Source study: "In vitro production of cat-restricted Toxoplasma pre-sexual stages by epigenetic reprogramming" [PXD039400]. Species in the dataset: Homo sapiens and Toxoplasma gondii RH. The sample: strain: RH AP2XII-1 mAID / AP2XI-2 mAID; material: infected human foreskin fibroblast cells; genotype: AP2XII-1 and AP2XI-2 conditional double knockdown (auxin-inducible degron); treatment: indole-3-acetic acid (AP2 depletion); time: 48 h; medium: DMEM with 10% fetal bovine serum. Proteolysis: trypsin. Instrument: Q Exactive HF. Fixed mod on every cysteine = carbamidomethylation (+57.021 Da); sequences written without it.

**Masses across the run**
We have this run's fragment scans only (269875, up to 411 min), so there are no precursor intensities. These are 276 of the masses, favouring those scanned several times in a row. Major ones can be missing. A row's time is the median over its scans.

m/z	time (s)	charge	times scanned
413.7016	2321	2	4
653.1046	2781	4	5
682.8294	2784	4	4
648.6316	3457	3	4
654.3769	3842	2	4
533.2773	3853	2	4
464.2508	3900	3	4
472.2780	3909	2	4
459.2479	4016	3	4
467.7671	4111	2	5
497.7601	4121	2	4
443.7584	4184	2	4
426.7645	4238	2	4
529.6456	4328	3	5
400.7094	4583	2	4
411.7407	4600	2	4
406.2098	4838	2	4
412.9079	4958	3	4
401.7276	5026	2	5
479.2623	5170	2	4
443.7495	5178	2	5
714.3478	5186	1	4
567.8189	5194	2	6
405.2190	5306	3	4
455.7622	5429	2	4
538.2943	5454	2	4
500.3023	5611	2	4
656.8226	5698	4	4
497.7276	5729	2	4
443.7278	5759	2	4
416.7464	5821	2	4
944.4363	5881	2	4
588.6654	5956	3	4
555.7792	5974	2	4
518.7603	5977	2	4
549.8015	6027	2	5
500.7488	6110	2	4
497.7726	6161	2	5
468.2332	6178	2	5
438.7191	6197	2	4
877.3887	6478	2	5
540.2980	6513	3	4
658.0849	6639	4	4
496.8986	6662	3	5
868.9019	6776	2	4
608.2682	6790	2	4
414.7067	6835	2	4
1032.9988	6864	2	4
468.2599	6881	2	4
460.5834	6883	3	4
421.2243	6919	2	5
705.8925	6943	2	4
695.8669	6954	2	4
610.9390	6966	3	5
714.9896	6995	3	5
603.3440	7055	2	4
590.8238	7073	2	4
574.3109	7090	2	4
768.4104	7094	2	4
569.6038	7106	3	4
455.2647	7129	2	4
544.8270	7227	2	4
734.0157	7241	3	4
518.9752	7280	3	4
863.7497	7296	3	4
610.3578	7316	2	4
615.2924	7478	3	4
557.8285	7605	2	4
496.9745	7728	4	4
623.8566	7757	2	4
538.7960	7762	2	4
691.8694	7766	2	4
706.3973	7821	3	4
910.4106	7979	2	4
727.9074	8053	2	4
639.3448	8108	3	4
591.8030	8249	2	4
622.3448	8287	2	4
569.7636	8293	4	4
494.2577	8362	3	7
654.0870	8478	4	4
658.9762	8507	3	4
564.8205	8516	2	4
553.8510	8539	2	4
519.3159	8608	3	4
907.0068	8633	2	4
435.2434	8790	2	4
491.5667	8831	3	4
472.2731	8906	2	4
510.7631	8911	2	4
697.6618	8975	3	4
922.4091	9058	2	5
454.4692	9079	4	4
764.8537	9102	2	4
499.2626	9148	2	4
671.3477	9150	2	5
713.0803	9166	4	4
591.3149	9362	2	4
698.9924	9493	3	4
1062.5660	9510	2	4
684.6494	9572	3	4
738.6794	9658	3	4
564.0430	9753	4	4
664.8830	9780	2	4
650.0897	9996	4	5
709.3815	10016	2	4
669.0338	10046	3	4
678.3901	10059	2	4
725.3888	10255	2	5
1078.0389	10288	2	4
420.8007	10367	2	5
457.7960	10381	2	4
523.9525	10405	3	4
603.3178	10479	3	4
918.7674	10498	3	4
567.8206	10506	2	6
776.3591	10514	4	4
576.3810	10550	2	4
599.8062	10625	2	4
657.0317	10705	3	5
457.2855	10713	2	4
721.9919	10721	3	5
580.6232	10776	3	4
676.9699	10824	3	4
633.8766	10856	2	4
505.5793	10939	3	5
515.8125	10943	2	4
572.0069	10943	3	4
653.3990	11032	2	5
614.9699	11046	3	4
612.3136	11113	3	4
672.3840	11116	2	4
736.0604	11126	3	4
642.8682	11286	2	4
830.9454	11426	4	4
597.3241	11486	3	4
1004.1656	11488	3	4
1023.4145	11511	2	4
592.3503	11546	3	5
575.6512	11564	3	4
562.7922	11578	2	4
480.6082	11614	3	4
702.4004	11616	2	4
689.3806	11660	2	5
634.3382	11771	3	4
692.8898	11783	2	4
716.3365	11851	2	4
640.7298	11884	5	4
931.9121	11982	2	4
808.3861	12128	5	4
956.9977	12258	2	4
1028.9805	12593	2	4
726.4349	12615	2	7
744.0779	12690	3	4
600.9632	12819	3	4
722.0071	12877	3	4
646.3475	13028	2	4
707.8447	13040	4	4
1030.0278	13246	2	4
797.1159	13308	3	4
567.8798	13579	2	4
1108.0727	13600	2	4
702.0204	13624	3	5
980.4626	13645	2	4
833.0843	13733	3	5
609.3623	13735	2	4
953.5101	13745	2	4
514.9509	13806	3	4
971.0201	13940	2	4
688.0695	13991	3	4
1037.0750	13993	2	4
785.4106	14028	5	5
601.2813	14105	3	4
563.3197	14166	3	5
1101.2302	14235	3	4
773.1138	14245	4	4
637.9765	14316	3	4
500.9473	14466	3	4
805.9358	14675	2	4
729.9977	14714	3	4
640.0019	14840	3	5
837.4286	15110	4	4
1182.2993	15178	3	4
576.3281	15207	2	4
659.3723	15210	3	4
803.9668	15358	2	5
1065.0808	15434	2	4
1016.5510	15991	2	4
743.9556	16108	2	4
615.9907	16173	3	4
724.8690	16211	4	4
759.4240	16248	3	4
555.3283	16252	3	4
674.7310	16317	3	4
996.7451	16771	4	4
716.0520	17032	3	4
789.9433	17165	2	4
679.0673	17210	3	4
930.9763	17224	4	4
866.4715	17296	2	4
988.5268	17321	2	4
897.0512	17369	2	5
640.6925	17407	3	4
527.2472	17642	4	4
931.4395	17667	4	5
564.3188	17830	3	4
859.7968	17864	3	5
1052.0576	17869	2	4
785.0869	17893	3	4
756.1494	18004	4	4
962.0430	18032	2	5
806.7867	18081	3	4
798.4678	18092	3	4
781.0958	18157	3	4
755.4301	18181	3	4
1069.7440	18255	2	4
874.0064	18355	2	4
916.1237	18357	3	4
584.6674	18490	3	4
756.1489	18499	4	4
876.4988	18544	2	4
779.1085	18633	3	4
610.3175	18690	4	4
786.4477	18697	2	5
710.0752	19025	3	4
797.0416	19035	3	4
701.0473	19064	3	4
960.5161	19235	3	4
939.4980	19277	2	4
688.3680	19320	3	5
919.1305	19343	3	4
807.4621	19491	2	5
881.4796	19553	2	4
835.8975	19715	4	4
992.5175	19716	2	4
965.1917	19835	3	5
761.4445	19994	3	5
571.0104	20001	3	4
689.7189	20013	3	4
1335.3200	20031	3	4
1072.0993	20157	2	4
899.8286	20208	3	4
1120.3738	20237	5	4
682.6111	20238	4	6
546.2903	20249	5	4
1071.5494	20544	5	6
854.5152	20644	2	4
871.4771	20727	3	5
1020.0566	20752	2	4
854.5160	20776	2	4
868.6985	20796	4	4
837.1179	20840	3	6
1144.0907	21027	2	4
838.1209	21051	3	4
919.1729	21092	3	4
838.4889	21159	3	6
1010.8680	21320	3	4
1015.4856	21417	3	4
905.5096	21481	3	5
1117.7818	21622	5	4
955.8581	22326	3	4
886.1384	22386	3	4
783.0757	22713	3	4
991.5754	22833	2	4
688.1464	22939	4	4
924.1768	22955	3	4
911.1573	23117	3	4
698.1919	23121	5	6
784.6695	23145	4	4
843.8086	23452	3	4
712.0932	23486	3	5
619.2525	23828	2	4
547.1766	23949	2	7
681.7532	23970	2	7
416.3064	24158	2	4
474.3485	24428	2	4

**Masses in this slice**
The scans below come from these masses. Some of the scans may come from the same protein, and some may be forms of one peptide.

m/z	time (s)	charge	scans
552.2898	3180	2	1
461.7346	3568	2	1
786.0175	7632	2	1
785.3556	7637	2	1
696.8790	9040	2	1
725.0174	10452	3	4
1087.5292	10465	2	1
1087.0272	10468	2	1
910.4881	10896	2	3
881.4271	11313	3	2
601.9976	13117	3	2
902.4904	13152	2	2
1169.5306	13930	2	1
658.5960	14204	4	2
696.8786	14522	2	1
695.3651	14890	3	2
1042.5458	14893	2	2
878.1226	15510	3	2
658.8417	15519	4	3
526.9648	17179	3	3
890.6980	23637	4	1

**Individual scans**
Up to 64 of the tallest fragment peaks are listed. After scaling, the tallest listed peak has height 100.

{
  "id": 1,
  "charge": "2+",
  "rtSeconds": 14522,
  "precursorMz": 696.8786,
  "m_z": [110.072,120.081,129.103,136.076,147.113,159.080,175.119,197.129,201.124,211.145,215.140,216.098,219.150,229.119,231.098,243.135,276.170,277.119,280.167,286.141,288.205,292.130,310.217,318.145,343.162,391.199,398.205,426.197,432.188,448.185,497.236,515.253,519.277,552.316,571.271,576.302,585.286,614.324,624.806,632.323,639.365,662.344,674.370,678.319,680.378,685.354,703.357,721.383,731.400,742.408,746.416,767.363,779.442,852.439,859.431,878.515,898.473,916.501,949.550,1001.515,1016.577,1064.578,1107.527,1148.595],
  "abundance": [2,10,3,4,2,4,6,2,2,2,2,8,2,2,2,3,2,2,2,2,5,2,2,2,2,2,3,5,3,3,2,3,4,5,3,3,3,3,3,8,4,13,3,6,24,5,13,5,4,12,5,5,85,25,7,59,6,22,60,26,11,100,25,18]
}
Matched peaks: {"1064.578": "y(9)", "779.442": "y(6)", "949.550": "y(8)", "878.515": "y(7)", "680.378": "y(5)", "216.098": "b(3)", "175.119": "y(1)", "552.316": "y(4)", "426.197": "b(5)-H2O", "136.076": "imm(Y)", "614.324": "b(7)", "515.253": "b(6)", "215.140": "int LT", "286.141": "int GLN(+0.98)", "391.199": "int VQY", "229.119": "int LN(+0.98)", "292.130": "int QY", "201.124": "int LN(+0.98)-CO", "497.236": "b(6)-H2O", "197.129": "int LT-H2O", "343.162": "int GGLN(+0.98)", "276.170": "y(2)"}
Likeliest peptide: TGGLN(+0.98)AVVQYLTR
Chance of being right: 0.99
Close rivals: none found
From: Anonymous antigen-1 (TGVEG_312630, A0A125YHE8, Toxoplasma gondii)

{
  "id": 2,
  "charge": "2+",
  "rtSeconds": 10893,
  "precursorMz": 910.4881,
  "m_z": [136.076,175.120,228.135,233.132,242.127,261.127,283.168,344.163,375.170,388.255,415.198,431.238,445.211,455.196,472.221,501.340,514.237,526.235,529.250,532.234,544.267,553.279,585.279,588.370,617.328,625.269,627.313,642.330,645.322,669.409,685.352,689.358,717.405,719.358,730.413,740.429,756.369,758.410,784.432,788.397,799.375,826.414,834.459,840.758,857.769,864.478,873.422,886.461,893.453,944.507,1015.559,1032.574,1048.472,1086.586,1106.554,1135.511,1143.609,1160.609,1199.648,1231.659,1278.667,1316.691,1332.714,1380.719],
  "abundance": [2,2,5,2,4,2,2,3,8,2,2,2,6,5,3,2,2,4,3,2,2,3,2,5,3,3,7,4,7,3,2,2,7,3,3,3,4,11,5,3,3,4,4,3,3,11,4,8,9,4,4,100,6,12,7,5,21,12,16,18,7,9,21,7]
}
Matched peaks: {"1032.574": "y(9)", "1143.609": "y(10)-NH3", "1332.714": "y(12)", "1231.659": "y(11)", "864.478": "y(7)", "375.170": "b(3)", "645.322": "int PAFESL", "717.405": "y(6)", "445.211": "int PAFE", "588.370": "y(5)", "228.135": "b(2)", "1015.559": "y(9)-NH3", "642.330": "b(6)-H2O", "788.397": "b(7)", "388.255": "y(3)", "501.340": "y(4)", "261.127": "int M(+15.99)L", "233.132": "int M(+15.99)L-CO"}
Likeliest peptide: VQM(+15.99)LTAQPAFESLLQK
Chance of being right: 0.99
Close rivals: none found
From: Anonymous antigen-1 (TGVEG_312630, A0A125YHE8, Toxoplasma gondii)

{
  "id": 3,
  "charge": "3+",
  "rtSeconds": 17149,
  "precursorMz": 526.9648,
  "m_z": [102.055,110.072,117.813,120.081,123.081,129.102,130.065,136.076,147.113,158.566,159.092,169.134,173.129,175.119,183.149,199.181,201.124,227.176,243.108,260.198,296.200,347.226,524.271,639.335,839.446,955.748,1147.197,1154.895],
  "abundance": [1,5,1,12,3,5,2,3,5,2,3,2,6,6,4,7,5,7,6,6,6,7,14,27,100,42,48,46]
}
Matched peaks: {"839.446": "y(7)", "639.335": "y(5)", "347.226": "y(3)", "199.181": "int LI-CO", "227.176": "int LI", "243.108": "b(3)", "260.198": "y(2)", "173.129": "int IS-CO", "129.102": "y(1)-H2O", "201.124": "int IS", "147.113": "y(1)", "136.076": "imm(Y)", "102.055": "imm(E)"}
Likeliest peptide: AGNVATLISLYESLK
Chance of being right: 0.90
Close rivals: none found
From: Anonymous antigen-1 (TGVEG_312630, A0A125YHE8, Toxoplasma gondii)

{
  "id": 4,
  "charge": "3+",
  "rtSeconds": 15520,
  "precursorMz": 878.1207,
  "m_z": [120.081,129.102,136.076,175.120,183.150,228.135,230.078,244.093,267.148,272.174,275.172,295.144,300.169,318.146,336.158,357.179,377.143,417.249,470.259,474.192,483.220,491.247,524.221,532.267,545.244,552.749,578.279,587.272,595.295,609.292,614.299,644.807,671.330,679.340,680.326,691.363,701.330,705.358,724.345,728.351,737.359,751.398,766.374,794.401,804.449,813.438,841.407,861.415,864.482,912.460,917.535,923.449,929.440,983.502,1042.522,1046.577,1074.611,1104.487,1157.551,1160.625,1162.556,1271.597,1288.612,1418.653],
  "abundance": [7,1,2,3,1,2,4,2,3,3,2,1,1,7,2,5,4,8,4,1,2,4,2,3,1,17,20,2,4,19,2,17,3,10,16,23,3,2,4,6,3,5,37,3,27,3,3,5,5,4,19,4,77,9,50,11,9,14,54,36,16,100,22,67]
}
Matched peaks: {"1271.597": "b(11)-NH3", "1160.625": "y(11)", "804.449": "y(8)", "691.363": "y(7)", "1288.612": "b(11)", "578.279": "y(6)", "917.535": "y(9)", "609.292": "b(10)^2+", "552.749": "b(9)^2+", "644.807": "b(11)^2+", "680.326": "b(12)^2+", "1104.487": "b(9)", "1046.577": "y(10)", "120.081": "imm(F)", "728.351": "b(13)-NH3^2+", "357.179": "int ENL", "377.143": "b(3)", "491.247": "y(5)", "470.259": "int LNEL", "724.345": "b(6)", "230.078": "b(2)", "671.330": "b(12)-H2O^2+", "813.438": "y(16)-NH3^2+", "275.172": "y(3)", "244.093": "int EN", "228.135": "int NL", "129.102": "y(1)-H2O"}
Likeliest peptide: NN(+0.98)FPHLHENLAALNELLISSEGAK
Chance of being right: 0.65
Close rivals: N(+0.98)NFPHLHENLAALNELLISSEGAK 0.35
Localization is not certain.
From: Anonymous antigen-1 (TGVEG_312630, A0A125YHE8, Toxoplasma gondii)

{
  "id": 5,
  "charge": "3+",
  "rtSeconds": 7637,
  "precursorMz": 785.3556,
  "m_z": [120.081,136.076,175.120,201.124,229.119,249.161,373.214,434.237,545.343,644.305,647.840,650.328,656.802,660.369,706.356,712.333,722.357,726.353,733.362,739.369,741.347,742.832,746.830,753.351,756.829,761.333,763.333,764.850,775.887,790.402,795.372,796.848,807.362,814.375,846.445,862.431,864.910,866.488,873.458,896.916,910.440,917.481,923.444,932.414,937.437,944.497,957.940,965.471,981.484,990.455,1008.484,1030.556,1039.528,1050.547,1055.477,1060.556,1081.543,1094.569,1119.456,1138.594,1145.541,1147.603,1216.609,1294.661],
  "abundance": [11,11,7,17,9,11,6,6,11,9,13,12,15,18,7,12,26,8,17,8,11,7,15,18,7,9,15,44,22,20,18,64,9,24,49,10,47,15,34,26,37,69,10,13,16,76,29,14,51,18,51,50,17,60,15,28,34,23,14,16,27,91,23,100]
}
Matched peaks: {"796.848": "y(14)^2+", "1008.484": "y(9)", "864.910": "y(16)-CH4SO^2+", "764.850": "y(14)-CH4SO^2+", "1081.543": "y(10)-CH4SO", "1145.541": "y(10)", "896.916": "y(16)^2+", "790.402": "y(7)", "990.455": "y(9)-H2O", "201.124": "a(2)", "937.437": "y(8)", "932.414": "y(17)^2+", "120.081": "imm(F)", "229.119": "b(2)", "175.120": "y(1)", "434.237": "y(4)"}
Likeliest peptide: DLFDATVSECAHAM(+15.99)EQVASTR
Chance of being right: 0.99
Close rivals: none found
From: Anonymous antigen-1 (TGVEG_312630, A0A125YHE8, Toxoplasma gondii)

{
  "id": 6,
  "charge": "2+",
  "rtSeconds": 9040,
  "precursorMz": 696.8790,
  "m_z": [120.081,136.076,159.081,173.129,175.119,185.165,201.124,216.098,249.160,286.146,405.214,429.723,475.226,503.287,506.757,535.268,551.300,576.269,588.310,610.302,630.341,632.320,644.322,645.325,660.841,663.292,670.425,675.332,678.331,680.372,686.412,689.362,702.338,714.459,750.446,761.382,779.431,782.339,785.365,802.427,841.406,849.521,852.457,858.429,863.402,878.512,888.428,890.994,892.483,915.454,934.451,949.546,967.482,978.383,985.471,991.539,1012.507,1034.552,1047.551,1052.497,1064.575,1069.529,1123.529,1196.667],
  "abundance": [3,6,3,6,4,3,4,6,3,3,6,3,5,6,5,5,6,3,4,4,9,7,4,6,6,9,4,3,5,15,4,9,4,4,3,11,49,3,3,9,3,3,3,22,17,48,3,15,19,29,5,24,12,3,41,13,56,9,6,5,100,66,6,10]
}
Same precursor as scan 1, but 91 min earlier. Recurring here: that scan's b(3), y(1), y(5), y(7), y(8) and y(9).
Matched peaks: {"1064.575": "y(9)", "878.512": "y(7)", "949.546": "y(8)", "680.372": "y(5)", "1047.551": "y(9)-NH3", "216.098": "b(3)", "405.214": "int QYL", "136.076": "imm(Y)", "175.119": "y(1)"}
Likeliest peptide: TGGLN(+0.98)AVVQYLTR
Chance of being right: 0.99
Close rivals: none found
From: Anonymous antigen-1 (TGVEG_312630, A0A125YHE8, Toxoplasma gondii)

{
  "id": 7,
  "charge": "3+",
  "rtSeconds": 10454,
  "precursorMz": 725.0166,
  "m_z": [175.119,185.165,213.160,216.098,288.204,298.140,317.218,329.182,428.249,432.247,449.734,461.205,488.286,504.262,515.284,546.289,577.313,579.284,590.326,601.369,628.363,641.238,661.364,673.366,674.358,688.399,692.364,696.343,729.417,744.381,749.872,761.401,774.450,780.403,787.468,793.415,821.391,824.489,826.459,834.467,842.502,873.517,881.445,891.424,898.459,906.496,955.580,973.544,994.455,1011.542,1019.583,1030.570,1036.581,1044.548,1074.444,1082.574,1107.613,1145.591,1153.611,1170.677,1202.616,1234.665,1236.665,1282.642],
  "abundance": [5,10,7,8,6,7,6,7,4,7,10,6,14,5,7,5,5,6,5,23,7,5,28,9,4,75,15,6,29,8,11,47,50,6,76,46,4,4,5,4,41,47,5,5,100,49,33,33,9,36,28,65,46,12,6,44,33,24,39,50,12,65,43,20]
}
Matched peaks: {"898.459": "y(7)", "761.401": "y(6)", "1082.574": "y(9)", "1153.611": "y(10)", "1011.542": "y(8)", "601.369": "y(5)", "488.286": "y(4)", "749.872": "y(13)^2+", "449.734": "y(7)^2+", "994.455": "y(17)-NH3^2+", "1074.444": "b(10)-NH3", "288.204": "y(2)", "175.119": "y(1)", "577.313": "y(10)^2+"}
Likeliest peptide: APQSQYSEEAAIHCLEALR
Chance of being right: 0.99
Close rivals: none found
From: Anonymous antigen-1 (TGVEG_312630, A0A125YHE8, Toxoplasma gondii)

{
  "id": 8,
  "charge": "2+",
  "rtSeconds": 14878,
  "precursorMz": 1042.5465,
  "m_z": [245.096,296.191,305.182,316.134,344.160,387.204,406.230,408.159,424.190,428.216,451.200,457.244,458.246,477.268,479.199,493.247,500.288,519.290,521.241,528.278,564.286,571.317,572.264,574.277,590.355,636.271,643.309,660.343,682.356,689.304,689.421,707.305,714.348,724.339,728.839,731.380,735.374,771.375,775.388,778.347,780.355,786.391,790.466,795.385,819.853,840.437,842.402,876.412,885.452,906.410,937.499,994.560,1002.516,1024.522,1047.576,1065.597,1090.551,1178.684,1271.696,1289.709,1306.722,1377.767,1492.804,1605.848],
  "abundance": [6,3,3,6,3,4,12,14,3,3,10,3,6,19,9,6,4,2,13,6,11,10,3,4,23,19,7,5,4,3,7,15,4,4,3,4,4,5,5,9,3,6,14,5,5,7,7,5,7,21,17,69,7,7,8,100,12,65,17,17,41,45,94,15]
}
Matched peaks: {"1065.597": "y(11)", "1492.804": "y(15)", "994.560": "y(10)", "1178.684": "y(12)", "1377.767": "y(14)", "1306.722": "y(13)", "590.355": "y(6)", "906.410": "b(8)", "636.271": "int PM(+15.99)YLD", "477.268": "y(5)", "1289.709": "y(13)-NH3", "707.305": "b(6)", "408.159": "int PM(+15.99)Y", "790.466": "y(8)", "521.241": "int PM(+15.99)YL", "406.230": "y(4)", "451.200": "a(4)", "479.199": "b(4)", "778.347": "b(7)", "1047.576": "y(11)-H2O", "842.402": "b(8)-CH4SO", "643.309": "b(6)-CH4SO", "689.421": "y(7)", "245.096": "int PM(+15.99)", "316.134": "b(3)", "714.348": "b(7)-CH4SO", "574.277": "b(5)-H2O", "424.190": "int M(+15.99)YL", "428.216": "int LDAQ", "689.304": "b(6)-H2O", "305.182": "y(3)"}
Likeliest peptide: APM(+15.99)YLDAQIAGFTVLATSAK
Chance of being right: 0.99
Close rivals: none found
From: Anonymous antigen-1 (TGVEG_312630, A0A125YHE8, Toxoplasma gondii)

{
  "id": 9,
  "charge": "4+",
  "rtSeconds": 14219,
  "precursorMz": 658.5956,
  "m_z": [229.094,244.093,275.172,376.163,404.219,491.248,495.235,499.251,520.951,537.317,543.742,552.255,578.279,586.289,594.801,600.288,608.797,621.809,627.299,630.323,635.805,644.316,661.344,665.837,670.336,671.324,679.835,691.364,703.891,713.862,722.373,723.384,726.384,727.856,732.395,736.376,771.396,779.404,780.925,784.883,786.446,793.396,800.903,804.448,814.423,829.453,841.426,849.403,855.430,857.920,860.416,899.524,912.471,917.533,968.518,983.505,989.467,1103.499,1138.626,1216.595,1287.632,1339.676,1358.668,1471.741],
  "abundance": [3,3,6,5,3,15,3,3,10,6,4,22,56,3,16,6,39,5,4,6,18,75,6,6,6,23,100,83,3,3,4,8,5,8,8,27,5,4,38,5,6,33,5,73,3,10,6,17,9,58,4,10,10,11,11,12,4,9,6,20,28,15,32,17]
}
Matched peaks: {"679.835": "b(12)^2+", "691.364": "y(7)", "644.316": "b(11)^2+", "804.448": "y(8)", "857.920": "b(15)^2+", "578.279": "y(6)", "608.797": "b(10)^2+", "793.396": "b(14)^2+", "1358.668": "b(12)", "1287.632": "b(11)", "736.376": "b(13)^2+", "671.324": "b(12)-NH3^2+", "552.255": "b(9)^2+", "1216.595": "b(10)", "635.805": "b(11)-NH3^2+", "849.403": "b(15)-NH3^2+", "1471.741": "b(13)", "491.248": "y(5)", "917.533": "y(9)", "899.524": "y(9)-H2O", "1103.499": "b(9)", "600.288": "b(10)-NH3^2+", "275.172": "y(3)", "784.883": "b(14)-NH3^2+", "376.163": "b(3)", "989.467": "b(8)", "543.742": "b(9)-NH3^2+", "860.416": "b(7)", "229.094": "b(2)", "495.235": "b(8)^2+", "244.093": "int EN", "404.219": "y(4)"}
Likeliest peptide: NNFPHLHENLAALNELLISSEGAK
Chance of being right: 0.99
Close rivals: none found
From: Anonymous antigen-1 (TGVEG_312630, A0A125YHE8, Toxoplasma gondii)

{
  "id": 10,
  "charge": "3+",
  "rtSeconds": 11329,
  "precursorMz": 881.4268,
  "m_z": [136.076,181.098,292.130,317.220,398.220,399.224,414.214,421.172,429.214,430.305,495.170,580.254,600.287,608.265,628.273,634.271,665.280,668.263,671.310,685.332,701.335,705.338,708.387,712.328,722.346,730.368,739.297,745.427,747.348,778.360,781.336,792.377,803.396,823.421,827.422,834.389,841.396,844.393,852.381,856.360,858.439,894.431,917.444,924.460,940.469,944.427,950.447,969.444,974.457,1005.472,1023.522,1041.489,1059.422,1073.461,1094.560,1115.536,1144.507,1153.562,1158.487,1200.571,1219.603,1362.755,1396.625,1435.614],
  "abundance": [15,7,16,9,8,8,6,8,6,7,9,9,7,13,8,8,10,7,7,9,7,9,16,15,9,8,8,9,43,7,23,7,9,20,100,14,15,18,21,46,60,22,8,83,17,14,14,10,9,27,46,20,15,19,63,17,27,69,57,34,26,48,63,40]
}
Matched peaks: {"924.460": "y(8)", "1094.560": "y(10)", "1023.522": "y(9)", "1435.614": "b(12)", "894.431": "y(16)^2+", "823.421": "y(7)", "708.387": "y(6)", "292.130": "b(2)", "136.076": "imm(Y)", "495.170": "int TDYD", "317.220": "y(3)", "421.172": "b(3)", "399.224": "int DILG", "430.305": "y(4)"}
Likeliest peptide: YQEYISAHEQDALAVTDYDILGK
Chance of being right: 0.99
Close rivals: none found
From: Anonymous antigen-1 (TGVEG_312630, A0A125YHE8, Toxoplasma gondii)
Another precursor seems to contribute: HSECGELM(+15.99)VVPLYSSLPPAMQQR [z=3] - y(6) 730.368, y(7) 827.422, b(9) 1059.422, b(10) 1158.487

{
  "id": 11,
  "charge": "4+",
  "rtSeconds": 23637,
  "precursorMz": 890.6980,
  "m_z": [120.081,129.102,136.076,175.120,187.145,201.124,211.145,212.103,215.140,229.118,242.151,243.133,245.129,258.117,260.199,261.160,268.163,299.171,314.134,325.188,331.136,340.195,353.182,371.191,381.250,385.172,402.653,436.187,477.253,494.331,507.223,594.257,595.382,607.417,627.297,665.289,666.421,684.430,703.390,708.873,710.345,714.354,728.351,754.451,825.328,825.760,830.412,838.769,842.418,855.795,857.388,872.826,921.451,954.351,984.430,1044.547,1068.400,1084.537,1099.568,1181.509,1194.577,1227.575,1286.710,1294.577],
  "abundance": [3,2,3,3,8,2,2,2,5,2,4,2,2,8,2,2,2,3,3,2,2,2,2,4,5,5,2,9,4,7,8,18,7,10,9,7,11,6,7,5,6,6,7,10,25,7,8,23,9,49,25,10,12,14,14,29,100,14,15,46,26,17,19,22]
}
Matched peaks: {"1068.400": "y(9)", "1181.509": "y(10)", "825.328": "y(7)", "1294.577": "y(11)", "594.257": "y(5)", "954.351": "y(8)", "666.421": "b(7)", "607.417": "int PLVALL", "627.297": "int PTDALE", "436.187": "y(3)", "507.223": "y(4)", "187.145": "a(2)", "595.382": "b(6)", "494.331": "int PLVAL", "665.289": "y(6)", "381.250": "int APLV", "385.172": "int PTDA", "215.140": "b(2)", "371.191": "int EIQ", "314.134": "int PTD", "353.182": "int EIQ-H2O", "129.102": "y(1)-H2O", "268.163": "b(3)-H2O"}
Likeliest peptide: TIAPLVALLM(+15.99)PTDALETEIQELLNECASACEK
Chance of being right: 0.90
Close rivals: none found
From: Anonymous antigen-1 (TGVEG_312630, A0A125YHE8, Toxoplasma gondii)

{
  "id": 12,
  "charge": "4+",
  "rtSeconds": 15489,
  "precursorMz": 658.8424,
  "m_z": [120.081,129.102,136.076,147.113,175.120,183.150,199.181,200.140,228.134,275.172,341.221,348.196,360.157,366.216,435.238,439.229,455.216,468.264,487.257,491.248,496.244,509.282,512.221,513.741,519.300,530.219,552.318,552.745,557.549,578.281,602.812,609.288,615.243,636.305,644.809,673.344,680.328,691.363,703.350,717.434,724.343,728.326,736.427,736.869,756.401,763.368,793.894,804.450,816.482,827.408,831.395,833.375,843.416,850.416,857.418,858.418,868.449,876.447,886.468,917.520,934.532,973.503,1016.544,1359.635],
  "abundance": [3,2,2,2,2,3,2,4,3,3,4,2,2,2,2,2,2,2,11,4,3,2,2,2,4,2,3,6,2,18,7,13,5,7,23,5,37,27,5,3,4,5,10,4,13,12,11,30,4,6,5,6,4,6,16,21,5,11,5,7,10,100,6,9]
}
Against scan 9, this peptide measures about 0.99 Da heavier. Recurring here: scan 9's y(3), y(5), y(6), y(7), y(8) and y(9). Shifted by that mass, divided by the ion's charge: scan 9's b(9)^2+ to 552.745, b(10)^2+ to 609.288, b(11)^2+ to 644.809, b(12) to 1359.635, b(12)^2+ to 680.328.
Matched peaks: {"680.328": "b(12)^2+", "804.450": "y(8)", "691.363": "y(7)", "644.809": "b(11)^2+", "858.418": "b(15)^2+", "578.281": "y(6)", "609.288": "b(10)^2+", "793.894": "b(14)^2+", "1359.635": "b(12)", "917.520": "y(9)", "552.745": "b(9)^2+", "673.344": "y(7)-H2O", "886.468": "y(17)^2+", "724.343": "b(6)", "736.869": "b(13)^2+", "491.248": "y(5)", "200.140": "y(2)-H2O", "120.081": "imm(F)", "275.172": "y(3)", "228.134": "int NL", "147.113": "y(1)", "360.157": "int N(+0.98)FP", "129.102": "y(1)-H2O"}
Likeliest peptide: NN(+0.98)FPHLHENLAALNELLISSEGAK
Chance of being right: 0.60
Close rivals: N(+0.98)NFPHLHENLAALNELLISSEGAK 0.35
Localization is not certain.
From: Anonymous antigen-1 (TGVEG_312630, A0A125YHE8, Toxoplasma gondii)

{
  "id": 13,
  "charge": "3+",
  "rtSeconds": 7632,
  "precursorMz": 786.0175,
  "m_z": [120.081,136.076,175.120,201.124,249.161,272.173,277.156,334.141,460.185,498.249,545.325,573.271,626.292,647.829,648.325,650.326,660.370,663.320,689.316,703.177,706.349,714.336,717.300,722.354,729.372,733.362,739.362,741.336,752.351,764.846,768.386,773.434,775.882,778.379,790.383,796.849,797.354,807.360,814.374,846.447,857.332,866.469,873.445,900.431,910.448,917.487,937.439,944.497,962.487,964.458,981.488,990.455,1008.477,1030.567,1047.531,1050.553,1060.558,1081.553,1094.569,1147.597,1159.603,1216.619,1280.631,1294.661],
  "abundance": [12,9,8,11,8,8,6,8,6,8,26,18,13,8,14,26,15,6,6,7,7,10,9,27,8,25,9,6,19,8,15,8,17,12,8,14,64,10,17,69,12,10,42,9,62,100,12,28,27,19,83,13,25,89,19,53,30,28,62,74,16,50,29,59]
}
Matched peaks: {"797.354": "y(14)^2+ M+1", "873.445": "y(8)-CH4SO", "1008.477": "y(9)", "573.271": "y(10)^2+", "796.849": "y(14)^2+", "120.081": "imm(F)", "937.439": "y(8)", "201.124": "a(2)", "764.846": "y(14)-CH4SO^2+", "175.120": "y(1)"}
Likeliest peptide: DLFDATVSECAHAM(+15.99)EQVASTR picked at isotope +2
Chance of being right: 0.60
Close rivals: none found
From: Anonymous antigen-1 (TGVEG_312630, A0A125YHE8, Toxoplasma gondii), if the peptide is right

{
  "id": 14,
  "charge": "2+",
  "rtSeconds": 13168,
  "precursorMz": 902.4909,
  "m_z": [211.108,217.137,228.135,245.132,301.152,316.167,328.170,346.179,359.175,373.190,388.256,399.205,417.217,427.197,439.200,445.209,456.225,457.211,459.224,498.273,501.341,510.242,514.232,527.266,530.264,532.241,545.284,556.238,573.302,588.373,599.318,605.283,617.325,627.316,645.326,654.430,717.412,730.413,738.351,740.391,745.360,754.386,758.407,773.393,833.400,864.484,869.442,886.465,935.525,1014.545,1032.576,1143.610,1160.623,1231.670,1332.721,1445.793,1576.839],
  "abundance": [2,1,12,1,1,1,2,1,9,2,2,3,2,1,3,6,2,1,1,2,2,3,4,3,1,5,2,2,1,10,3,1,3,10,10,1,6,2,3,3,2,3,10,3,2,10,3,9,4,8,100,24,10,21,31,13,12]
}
Compared with scan 2, the neutral mass is about 15.99 Da lighter. The peaks in common include that scan's y(3), y(4), y(5), y(6), y(7), y(9), y(11) and y(12). Moved by the same mass: scan 2's b(3) to 359.175.
Matched peaks: {"1032.576": "y(9)", "1332.721": "y(12)", "1143.610": "y(10)-NH3", "1231.670": "y(11)", "1445.793": "y(13)", "228.135": "b(2)", "1576.839": "y(14)", "645.326": "int PAFESL", "864.484": "y(7)", "588.373": "y(5)", "1160.623": "y(10)", "627.316": "b(6)-NH3", "359.175": "b(3)", "445.209": "int PAFE", "717.412": "y(6)", "532.241": "int PAFES", "935.525": "y(8)", "754.386": "b(7)-H2O", "501.341": "y(4)", "328.170": "int MLT-H2O", "373.190": "int QML", "211.108": "b(2)-NH3", "388.256": "y(3)", "417.217": "int MLTA", "346.179": "int MLT", "573.302": "b(5)", "301.152": "int TAQ", "217.137": "int ML-CO", "316.167": "int PAF", "245.132": "int ML"}
Likeliest peptide: VQMLTAQPAFESLLQK
Chance of being right: 0.99
Close rivals: none found
From: Anonymous antigen-1 (TGVEG_312630, A0A125YHE8, Toxoplasma gondii)

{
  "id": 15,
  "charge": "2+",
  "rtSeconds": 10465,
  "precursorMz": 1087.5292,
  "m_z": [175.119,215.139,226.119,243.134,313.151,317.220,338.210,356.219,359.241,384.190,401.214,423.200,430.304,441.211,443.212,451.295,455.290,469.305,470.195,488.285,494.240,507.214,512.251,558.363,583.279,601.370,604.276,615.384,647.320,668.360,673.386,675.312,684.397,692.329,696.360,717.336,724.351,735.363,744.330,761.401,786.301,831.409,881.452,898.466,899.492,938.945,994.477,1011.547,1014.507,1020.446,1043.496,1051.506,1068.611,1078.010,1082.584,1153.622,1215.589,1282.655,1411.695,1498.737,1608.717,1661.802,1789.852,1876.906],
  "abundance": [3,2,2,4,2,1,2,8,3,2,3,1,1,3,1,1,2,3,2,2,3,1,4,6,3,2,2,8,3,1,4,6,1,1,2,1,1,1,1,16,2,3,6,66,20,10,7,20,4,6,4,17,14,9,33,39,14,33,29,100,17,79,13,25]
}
Matched peaks: {"1498.737": "y(13)", "1661.802": "y(14)", "898.466": "y(7)", "1153.622": "y(10)", "1282.655": "y(11)", "1082.584": "y(9)", "1411.695": "y(12)", "1876.906": "y(16)", "1011.547": "y(8)", "1051.506": "y(18)^2+", "761.401": "y(6)", "1789.852": "y(15)", "938.945": "y(16)^2+", "1078.010": "precursor-H2O^2+", "994.477": "y(17)-NH3^2+", "675.312": "b(6)", "243.134": "int LE", "512.251": "b(5)", "441.211": "int PQSQ", "647.320": "a(6)", "359.241": "y(3)", "831.409": "y(14)^2+", "175.119": "y(1)", "494.240": "b(5)-H2O", "226.119": "int PQ", "601.370": "y(5)", "488.285": "y(4)", "215.139": "int LE-CO", "384.190": "b(4)", "604.276": "int PQSQY", "313.151": "int PQS", "744.330": "b(7)-H2O"}
Likeliest peptide: APQSQYSEEAAIHCLEALR picked at isotope +1
Chance of being right: 0.99
Close rivals: none found
From: Anonymous antigen-1 (TGVEG_312630, A0A125YHE8, Toxoplasma gondii)

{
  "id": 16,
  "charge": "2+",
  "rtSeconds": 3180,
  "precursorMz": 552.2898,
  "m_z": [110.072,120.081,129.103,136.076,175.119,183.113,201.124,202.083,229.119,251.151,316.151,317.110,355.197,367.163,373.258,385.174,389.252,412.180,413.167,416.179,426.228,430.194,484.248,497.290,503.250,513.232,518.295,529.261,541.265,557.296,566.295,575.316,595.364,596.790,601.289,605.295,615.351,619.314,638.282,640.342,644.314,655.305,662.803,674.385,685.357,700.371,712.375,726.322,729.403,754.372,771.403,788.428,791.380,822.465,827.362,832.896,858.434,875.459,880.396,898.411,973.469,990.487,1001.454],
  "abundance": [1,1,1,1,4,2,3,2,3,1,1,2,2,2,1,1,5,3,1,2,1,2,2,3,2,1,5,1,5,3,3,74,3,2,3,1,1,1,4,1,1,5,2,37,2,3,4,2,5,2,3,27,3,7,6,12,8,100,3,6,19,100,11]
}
Matched peaks: {"875.459": "y(8)", "990.487": "y(9)", "575.316": "y(5)", "674.385": "y(6)", "788.428": "y(7)", "973.469": "y(9)-NH3", "858.434": "y(8)-NH3", "518.295": "y(4)", "389.252": "y(3)", "175.119": "y(1)", "229.119": "b(2)", "201.124": "a(2)", "771.403": "y(7)-NH3", "412.180": "b(4)-H2O", "202.083": "int SN", "416.179": "int DSNV", "430.194": "b(4)", "317.110": "int DSN", "529.261": "b(5)", "413.167": "b(4)-NH3", "316.151": "b(3)"}
Likeliest peptide: IDSNVGETLR
Chance of being right: 0.99
Close rivals: none found
From: Anonymous antigen-1 (TGVEG_312630, A0A125YHE8, Toxoplasma gondii)

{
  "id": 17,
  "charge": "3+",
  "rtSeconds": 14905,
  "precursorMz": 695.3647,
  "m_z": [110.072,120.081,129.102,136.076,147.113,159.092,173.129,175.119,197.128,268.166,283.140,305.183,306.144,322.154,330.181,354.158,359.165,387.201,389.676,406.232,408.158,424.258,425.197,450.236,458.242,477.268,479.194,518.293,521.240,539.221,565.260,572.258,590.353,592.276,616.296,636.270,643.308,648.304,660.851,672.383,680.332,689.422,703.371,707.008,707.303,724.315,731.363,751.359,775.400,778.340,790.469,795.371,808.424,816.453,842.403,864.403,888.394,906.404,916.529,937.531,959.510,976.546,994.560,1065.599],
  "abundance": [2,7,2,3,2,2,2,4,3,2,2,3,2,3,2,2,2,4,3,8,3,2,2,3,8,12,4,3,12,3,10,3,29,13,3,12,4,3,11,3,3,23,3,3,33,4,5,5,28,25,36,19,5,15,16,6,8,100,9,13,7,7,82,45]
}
Same neutral mass as scan 8, at another charge and at about the same time. Recurring here: that scan's y(3), y(4), y(5), y(6), y(7), y(8), y(10) and y(11).
Matched peaks: {"906.404": "b(8)", "994.560": "y(10)", "1065.599": "y(11)", "790.469": "y(8)", "707.303": "b(6)", "590.353": "y(6)", "778.340": "b(7)", "689.422": "y(7)", "842.403": "b(8)-CH4SO", "592.276": "b(5)", "937.531": "y(9)", "636.270": "int PM(+15.99)YLD", "477.268": "y(5)", "406.232": "y(4)", "888.394": "b(8)-H2O", "120.081": "imm(F)", "976.546": "y(10)-H2O", "643.308": "b(6)-CH4SO", "479.194": "b(4)", "539.221": "int M(+15.99)YLD", "408.158": "int PM(+15.99)Y", "136.076": "imm(Y)", "305.183": "y(3)", "129.102": "y(1)-H2O", "147.113": "y(1)", "306.144": "int GFT"}
Likeliest peptide: APM(+15.99)YLDAQIAGFTVLATSAK
Chance of being right: 0.99
Close rivals: none found
From: Anonymous antigen-1 (TGVEG_312630, A0A125YHE8, Toxoplasma gondii)

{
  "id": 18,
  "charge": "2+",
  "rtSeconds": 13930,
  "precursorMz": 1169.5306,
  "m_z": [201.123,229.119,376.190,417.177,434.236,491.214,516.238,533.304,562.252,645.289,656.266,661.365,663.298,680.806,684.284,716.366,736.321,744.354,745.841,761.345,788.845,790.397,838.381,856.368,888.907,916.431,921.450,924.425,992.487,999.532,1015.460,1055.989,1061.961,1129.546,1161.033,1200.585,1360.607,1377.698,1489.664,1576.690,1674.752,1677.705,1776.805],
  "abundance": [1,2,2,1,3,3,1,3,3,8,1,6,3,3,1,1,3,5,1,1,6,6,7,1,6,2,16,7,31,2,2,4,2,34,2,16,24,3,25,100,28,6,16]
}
Against scan 5, this peptide measures about 16.00 Da lighter. The peaks in common include that scan's b(2), y(4) and y(7). Moved by the same mass, divided by the ion's charge: scan 5's y(8) to 921.450, y(9) to 992.487, y(10) to 1129.546, y(14)^2+ to 788.845, y(16)^2+ to 888.907.
Matched peaks: {"1576.690": "y(14)", "1129.546": "y(10)", "992.487": "y(9)", "1489.664": "y(13)", "1360.607": "y(12)", "1776.805": "y(16)", "921.450": "y(8)", "1200.585": "y(11)", "645.289": "b(6)-H2O", "838.381": "y(15)^2+", "924.425": "y(17)^2+", "661.365": "y(6)", "888.907": "y(16)^2+", "1677.705": "b(15)", "790.397": "y(7)", "788.845": "y(14)^2+", "744.354": "b(7)-H2O", "434.236": "y(4)", "680.806": "y(12)^2+", "491.214": "b(4)", "736.321": "y(13)-H2O^2+", "663.298": "b(6)", "533.304": "y(5)", "562.252": "b(5)", "376.190": "b(3)", "229.119": "b(2)", "201.123": "a(2)"}
Likeliest peptide: DLFDATVSECAHAMEQVASTR
Chance of being right: 0.99
Close rivals: none found
From: Anonymous antigen-1 (TGVEG_312630, A0A125YHE8, Toxoplasma gondii)

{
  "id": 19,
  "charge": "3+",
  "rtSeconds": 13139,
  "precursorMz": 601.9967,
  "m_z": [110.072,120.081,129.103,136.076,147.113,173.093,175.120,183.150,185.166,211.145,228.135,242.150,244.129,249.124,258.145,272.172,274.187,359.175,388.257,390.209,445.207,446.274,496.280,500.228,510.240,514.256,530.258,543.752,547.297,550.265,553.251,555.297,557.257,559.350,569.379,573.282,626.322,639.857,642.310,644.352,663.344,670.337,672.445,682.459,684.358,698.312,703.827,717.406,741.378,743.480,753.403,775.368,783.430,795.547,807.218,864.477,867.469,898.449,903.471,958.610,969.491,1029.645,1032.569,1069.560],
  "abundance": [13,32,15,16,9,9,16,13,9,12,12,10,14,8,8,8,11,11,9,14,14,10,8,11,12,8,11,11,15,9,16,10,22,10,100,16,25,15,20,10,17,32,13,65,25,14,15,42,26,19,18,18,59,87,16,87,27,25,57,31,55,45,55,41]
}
The same neutral mass as scan 14, at another charge and at about the same time. Shared peaks include scan 14's b(2), b(3), y(3), y(6), y(7) and y(9).
Matched peaks: {"864.477": "y(7)", "1032.569": "y(9)", "717.406": "y(6)", "1069.560": "b(10)-H2O", "120.081": "imm(F)", "626.322": "b(6)-H2O", "129.103": "y(1)-H2O", "445.207": "int PAFE", "228.135": "b(2)", "359.175": "b(3)", "555.297": "b(5)-H2O", "644.352": "b(6)", "147.113": "y(1)", "388.257": "y(3)", "258.145": "y(2)-NH3"}
Likeliest peptide: VQMLTAQPAFESLLQK
Chance of being right: 0.99
Close rivals: none found
From: Anonymous antigen-1 (TGVEG_312630, A0A125YHE8, Toxoplasma gondii)
Another precursor seems to contribute: TAAYLIPLLAR [z=2] - b(2) 173.093, y(1) 175.120, b(3) 244.129, y(5) 569.379, y(6) 682.459, y(7) 795.547, y(8) 958.610, y(9) 1029.645

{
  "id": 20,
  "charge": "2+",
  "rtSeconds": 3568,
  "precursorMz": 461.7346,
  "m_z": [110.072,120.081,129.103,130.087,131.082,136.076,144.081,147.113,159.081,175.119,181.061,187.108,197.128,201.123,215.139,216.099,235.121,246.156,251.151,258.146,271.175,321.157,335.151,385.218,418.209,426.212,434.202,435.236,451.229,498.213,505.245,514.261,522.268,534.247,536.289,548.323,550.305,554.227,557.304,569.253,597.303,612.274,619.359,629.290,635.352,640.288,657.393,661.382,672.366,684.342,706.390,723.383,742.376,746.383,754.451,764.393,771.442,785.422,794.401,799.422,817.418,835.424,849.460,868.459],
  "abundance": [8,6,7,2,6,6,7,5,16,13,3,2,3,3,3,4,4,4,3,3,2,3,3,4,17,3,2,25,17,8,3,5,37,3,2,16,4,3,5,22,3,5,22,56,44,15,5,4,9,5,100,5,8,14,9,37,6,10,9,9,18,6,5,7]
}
Matched peaks: {"635.352": "y(5)", "522.268": "y(4)", "764.393": "y(6)", "817.418": "y(7)-H2O", "451.229": "y(3)", "746.383": "y(6)-H2O", "175.119": "y(1)", "120.081": "imm(F)", "835.424": "y(7)", "131.082": "a(2)", "505.245": "y(4)-NH3", "434.202": "y(3)-NH3"}
Likeliest peptide: SAELAFER
Chance of being right: 0.99
Close rivals: none found
From: Anonymous antigen-1 (TGVEG_312630, A0A125YHE8, Toxoplasma gondii)

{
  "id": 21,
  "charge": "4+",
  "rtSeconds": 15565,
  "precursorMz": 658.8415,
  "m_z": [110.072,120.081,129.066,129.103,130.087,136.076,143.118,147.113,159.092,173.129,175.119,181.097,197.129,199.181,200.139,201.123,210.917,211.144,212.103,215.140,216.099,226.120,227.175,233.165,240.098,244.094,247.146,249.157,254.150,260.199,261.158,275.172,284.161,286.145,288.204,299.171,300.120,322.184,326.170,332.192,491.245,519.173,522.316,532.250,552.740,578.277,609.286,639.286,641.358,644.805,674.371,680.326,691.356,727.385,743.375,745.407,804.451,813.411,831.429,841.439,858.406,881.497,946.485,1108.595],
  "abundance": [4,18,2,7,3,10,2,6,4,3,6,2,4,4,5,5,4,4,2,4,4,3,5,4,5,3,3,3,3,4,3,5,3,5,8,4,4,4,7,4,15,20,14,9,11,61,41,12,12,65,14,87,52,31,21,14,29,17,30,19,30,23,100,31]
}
Relative to scan 9, this peptide measures about 0.98 Da heavier. Shared peaks include that scan's y(3), y(5), y(6), y(7) and y(8). Shifted by that mass, divided by the ion's charge: that scan's b(9)^2+ to 552.740, b(10)^2+ to 609.286, b(11)^2+ to 644.805, b(12)^2+ to 680.326, b(15)^2+ to 858.406.
Matched peaks: {"946.485": "y(18)-NH3^2+", "680.326": "b(12)^2+", "644.805": "b(11)^2+", "578.277": "y(6)", "691.356": "y(7)", "609.286": "b(10)^2+", "858.406": "b(15)^2+", "804.451": "y(8)", "120.081": "imm(F)", "491.245": "y(5)", "552.740": "b(9)^2+", "129.103": "y(1)-H2O", "147.113": "y(1)", "227.175": "int LL", "201.123": "y(2)-NH3", "200.139": "y(2)-H2O", "275.172": "y(3)", "199.181": "int LL-CO", "216.099": "int EN-CO", "299.171": "int NLA", "110.072": "imm(H)", "244.094": "int EN", "130.087": "y(1)-NH3", "129.066": "int GA"}
Likeliest peptide: NN(+0.98)FPHLHENLAALNELLISSEGAK
Chance of being right: 0.50
Close rivals: N(+0.98)NFPHLHENLAALNELLISSEGAK 0.20; NNFPHLHEN(+0.98)LAALNELLISSEGAK 0.15
Localization is not certain.
From: Anonymous antigen-1 (TGVEG_312630, A0A125YHE8, Toxoplasma gondii)

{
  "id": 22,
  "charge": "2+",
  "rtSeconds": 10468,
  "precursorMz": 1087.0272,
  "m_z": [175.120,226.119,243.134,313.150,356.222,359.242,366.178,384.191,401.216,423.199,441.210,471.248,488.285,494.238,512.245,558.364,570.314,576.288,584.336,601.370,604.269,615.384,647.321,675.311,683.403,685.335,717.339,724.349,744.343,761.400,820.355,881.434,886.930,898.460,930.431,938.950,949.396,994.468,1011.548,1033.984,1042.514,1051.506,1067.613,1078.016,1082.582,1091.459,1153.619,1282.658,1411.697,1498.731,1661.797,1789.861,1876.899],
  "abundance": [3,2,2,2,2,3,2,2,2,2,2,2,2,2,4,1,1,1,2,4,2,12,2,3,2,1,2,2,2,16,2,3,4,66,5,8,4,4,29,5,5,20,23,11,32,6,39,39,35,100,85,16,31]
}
The same neutral mass as scan 7, in a different charge state and at about the same time. The peaks in common include that scan's y(1), y(4), y(5), y(6), y(7), y(8), y(9) and y(10).
Matched peaks: {"1498.731": "y(13)", "1661.797": "y(14)", "898.460": "y(7)", "1153.619": "y(10)", "1282.658": "y(11)", "1411.697": "y(12)", "1082.582": "y(9)", "1876.899": "y(16)", "1011.548": "y(8)", "1051.506": "y(18)^2+", "1789.861": "y(15)", "761.400": "y(6)", "1078.016": "precursor-H2O^2+", "938.950": "y(16)^2+", "1091.459": "b(10)", "1042.514": "y(18)-H2O^2+", "930.431": "y(16)-NH3^2+", "512.245": "b(5)", "886.930": "y(15)-NH3^2+", "601.370": "y(5)", "994.468": "y(17)-NH3^2+", "675.311": "b(6)", "881.434": "y(7)-NH3", "175.120": "y(1)", "359.242": "y(3)", "744.343": "b(7)-H2O", "441.210": "int PQSQ", "226.119": "int PQ", "313.150": "int PQS", "494.238": "b(5)-H2O", "488.285": "y(4)", "647.321": "a(6)", "584.336": "y(5)-NH3", "384.191": "b(4)", "243.134": "int LE", "366.178": "b(4)-H2O"}
Likeliest peptide: APQSQYSEEAAIHCLEALR
Chance of being right: 0.99
Close rivals: none found
From: Anonymous antigen-1 (TGVEG_312630, A0A125YHE8, Toxoplasma gondii)

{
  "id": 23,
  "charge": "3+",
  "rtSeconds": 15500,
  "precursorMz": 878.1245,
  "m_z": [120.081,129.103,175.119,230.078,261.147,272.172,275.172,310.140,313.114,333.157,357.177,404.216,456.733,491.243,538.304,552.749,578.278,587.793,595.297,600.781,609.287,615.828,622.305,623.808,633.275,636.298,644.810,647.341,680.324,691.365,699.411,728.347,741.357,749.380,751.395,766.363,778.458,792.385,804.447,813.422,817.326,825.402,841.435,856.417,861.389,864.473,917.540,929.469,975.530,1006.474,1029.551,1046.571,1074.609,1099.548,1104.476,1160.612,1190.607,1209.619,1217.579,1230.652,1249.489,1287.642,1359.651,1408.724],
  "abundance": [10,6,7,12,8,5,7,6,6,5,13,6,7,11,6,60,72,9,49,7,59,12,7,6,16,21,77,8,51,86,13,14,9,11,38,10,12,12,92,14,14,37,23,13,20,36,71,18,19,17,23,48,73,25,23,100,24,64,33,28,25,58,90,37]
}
Compared with scan 9, this peptide measures about 1.00 Da heavier. The peaks in common include scan 9's y(3), y(4), y(5), y(6), y(7), y(8) and y(9). Moved by the same mass, divided by the ion's charge: scan 9's b(9) to 1104.476, b(9)^2+ to 552.749, b(10) to 1217.579, b(10)^2+ to 609.287, b(11)^2+ to 644.810.
Matched peaks: {"1160.612": "y(11)", "804.447": "y(8)", "1359.651": "b(12)", "691.365": "y(7)", "644.810": "b(11)^2+", "578.278": "y(6)", "917.540": "y(9)", "552.749": "b(9)^2+", "609.287": "b(10)^2+", "680.324": "b(12)^2+", "1046.571": "y(10)", "1217.579": "b(10)", "1104.476": "b(9)", "1029.551": "y(10)-NH3", "636.298": "b(11)-NH3^2+", "861.389": "b(7)", "728.347": "b(13)-NH3^2+", "357.177": "int ENL", "230.078": "b(2)", "491.243": "y(5)", "120.081": "imm(F)", "275.172": "y(3)", "600.781": "b(10)-NH3^2+", "129.103": "y(1)-H2O", "404.216": "y(4)"}
Likeliest peptide: N(+0.98)NFPHLHENLAALNELLISSEGAK
Chance of being right: 0.55
Close rivals: NN(+0.98)FPHLHENLAALNELLISSEGAK 0.45
Localization is not certain.
From: Anonymous antigen-1 (TGVEG_312630, A0A125YHE8, Toxoplasma gondii)

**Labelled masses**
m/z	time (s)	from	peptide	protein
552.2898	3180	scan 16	IDSNVGETLR	Anonymous antigen-1 (A0A125YHE8)
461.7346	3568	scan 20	SAELAFER	Anonymous antigen-1 (A0A125YHE8)
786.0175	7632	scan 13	DLFDATVSECAHAM(+15.99)EQVASTR picked at isotope +2 (uncertain)	Anonymous antigen-1 (A0A125YHE8), if the peptide is right
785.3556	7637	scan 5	DLFDATVSECAHAM(+15.99)EQVASTR	Anonymous antigen-1 (A0A125YHE8)
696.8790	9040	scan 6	TGGLN(+0.98)AVVQYLTR	Anonymous antigen-1 (A0A125YHE8)
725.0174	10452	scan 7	APQSQYSEEAAIHCLEALR	Anonymous antigen-1 (A0A125YHE8)
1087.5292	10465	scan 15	APQSQYSEEAAIHCLEALR picked at isotope +1	Anonymous antigen-1 (A0A125YHE8)
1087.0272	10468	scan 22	APQSQYSEEAAIHCLEALR	Anonymous antigen-1 (A0A125YHE8)
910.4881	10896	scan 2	VQM(+15.99)LTAQPAFESLLQK	Anonymous antigen-1 (A0A125YHE8)
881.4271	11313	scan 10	YQEYISAHEQDALAVTDYDILGK	Anonymous antigen-1 (A0A125YHE8)
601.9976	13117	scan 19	VQMLTAQPAFESLLQK	Anonymous antigen-1 (A0A125YHE8)
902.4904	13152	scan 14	VQMLTAQPAFESLLQK	Anonymous antigen-1 (A0A125YHE8)
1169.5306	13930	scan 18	DLFDATVSECAHAMEQVASTR	Anonymous antigen-1 (A0A125YHE8)
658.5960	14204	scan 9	NNFPHLHENLAALNELLISSEGAK	Anonymous antigen-1 (A0A125YHE8)
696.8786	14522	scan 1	TGGLN(+0.98)AVVQYLTR	Anonymous antigen-1 (A0A125YHE8)
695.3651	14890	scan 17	APM(+15.99)YLDAQIAGFTVLATSAK	Anonymous antigen-1 (A0A125YHE8)
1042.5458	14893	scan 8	APM(+15.99)YLDAQIAGFTVLATSAK	Anonymous antigen-1 (A0A125YHE8)
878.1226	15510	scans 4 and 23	NN(+0.98)FPHLHENLAALNELLISSEGAK (site uncertain)	Anonymous antigen-1 (A0A125YHE8)
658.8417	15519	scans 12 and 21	NN(+0.98)FPHLHENLAALNELLISSEGAK (site uncertain)	Anonymous antigen-1 (A0A125YHE8)
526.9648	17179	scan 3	AGNVATLISLYESLK	Anonymous antigen-1 (A0A125YHE8)
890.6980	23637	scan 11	TIAPLVALLM(+15.99)PTDALETEIQELLNECASACEK	Anonymous antigen-1 (A0A125YHE8)

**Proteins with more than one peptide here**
- Scans 1, 2, 3, 4, 5, 6, 7, 8, 9, 10, 11, 12, 14, 15, 16, 17, 18, 19, 20, 21, 22 and 23: 11 peptides of Anonymous antigen-1 (TGVEG_312630, A0A125YHE8, Toxoplasma gondii). These scans cover residues 753-795, 819-874, 888-931, 940-973, 982-989 and 1026-1041 of its 2639 residues. Scan 13 may belong here too.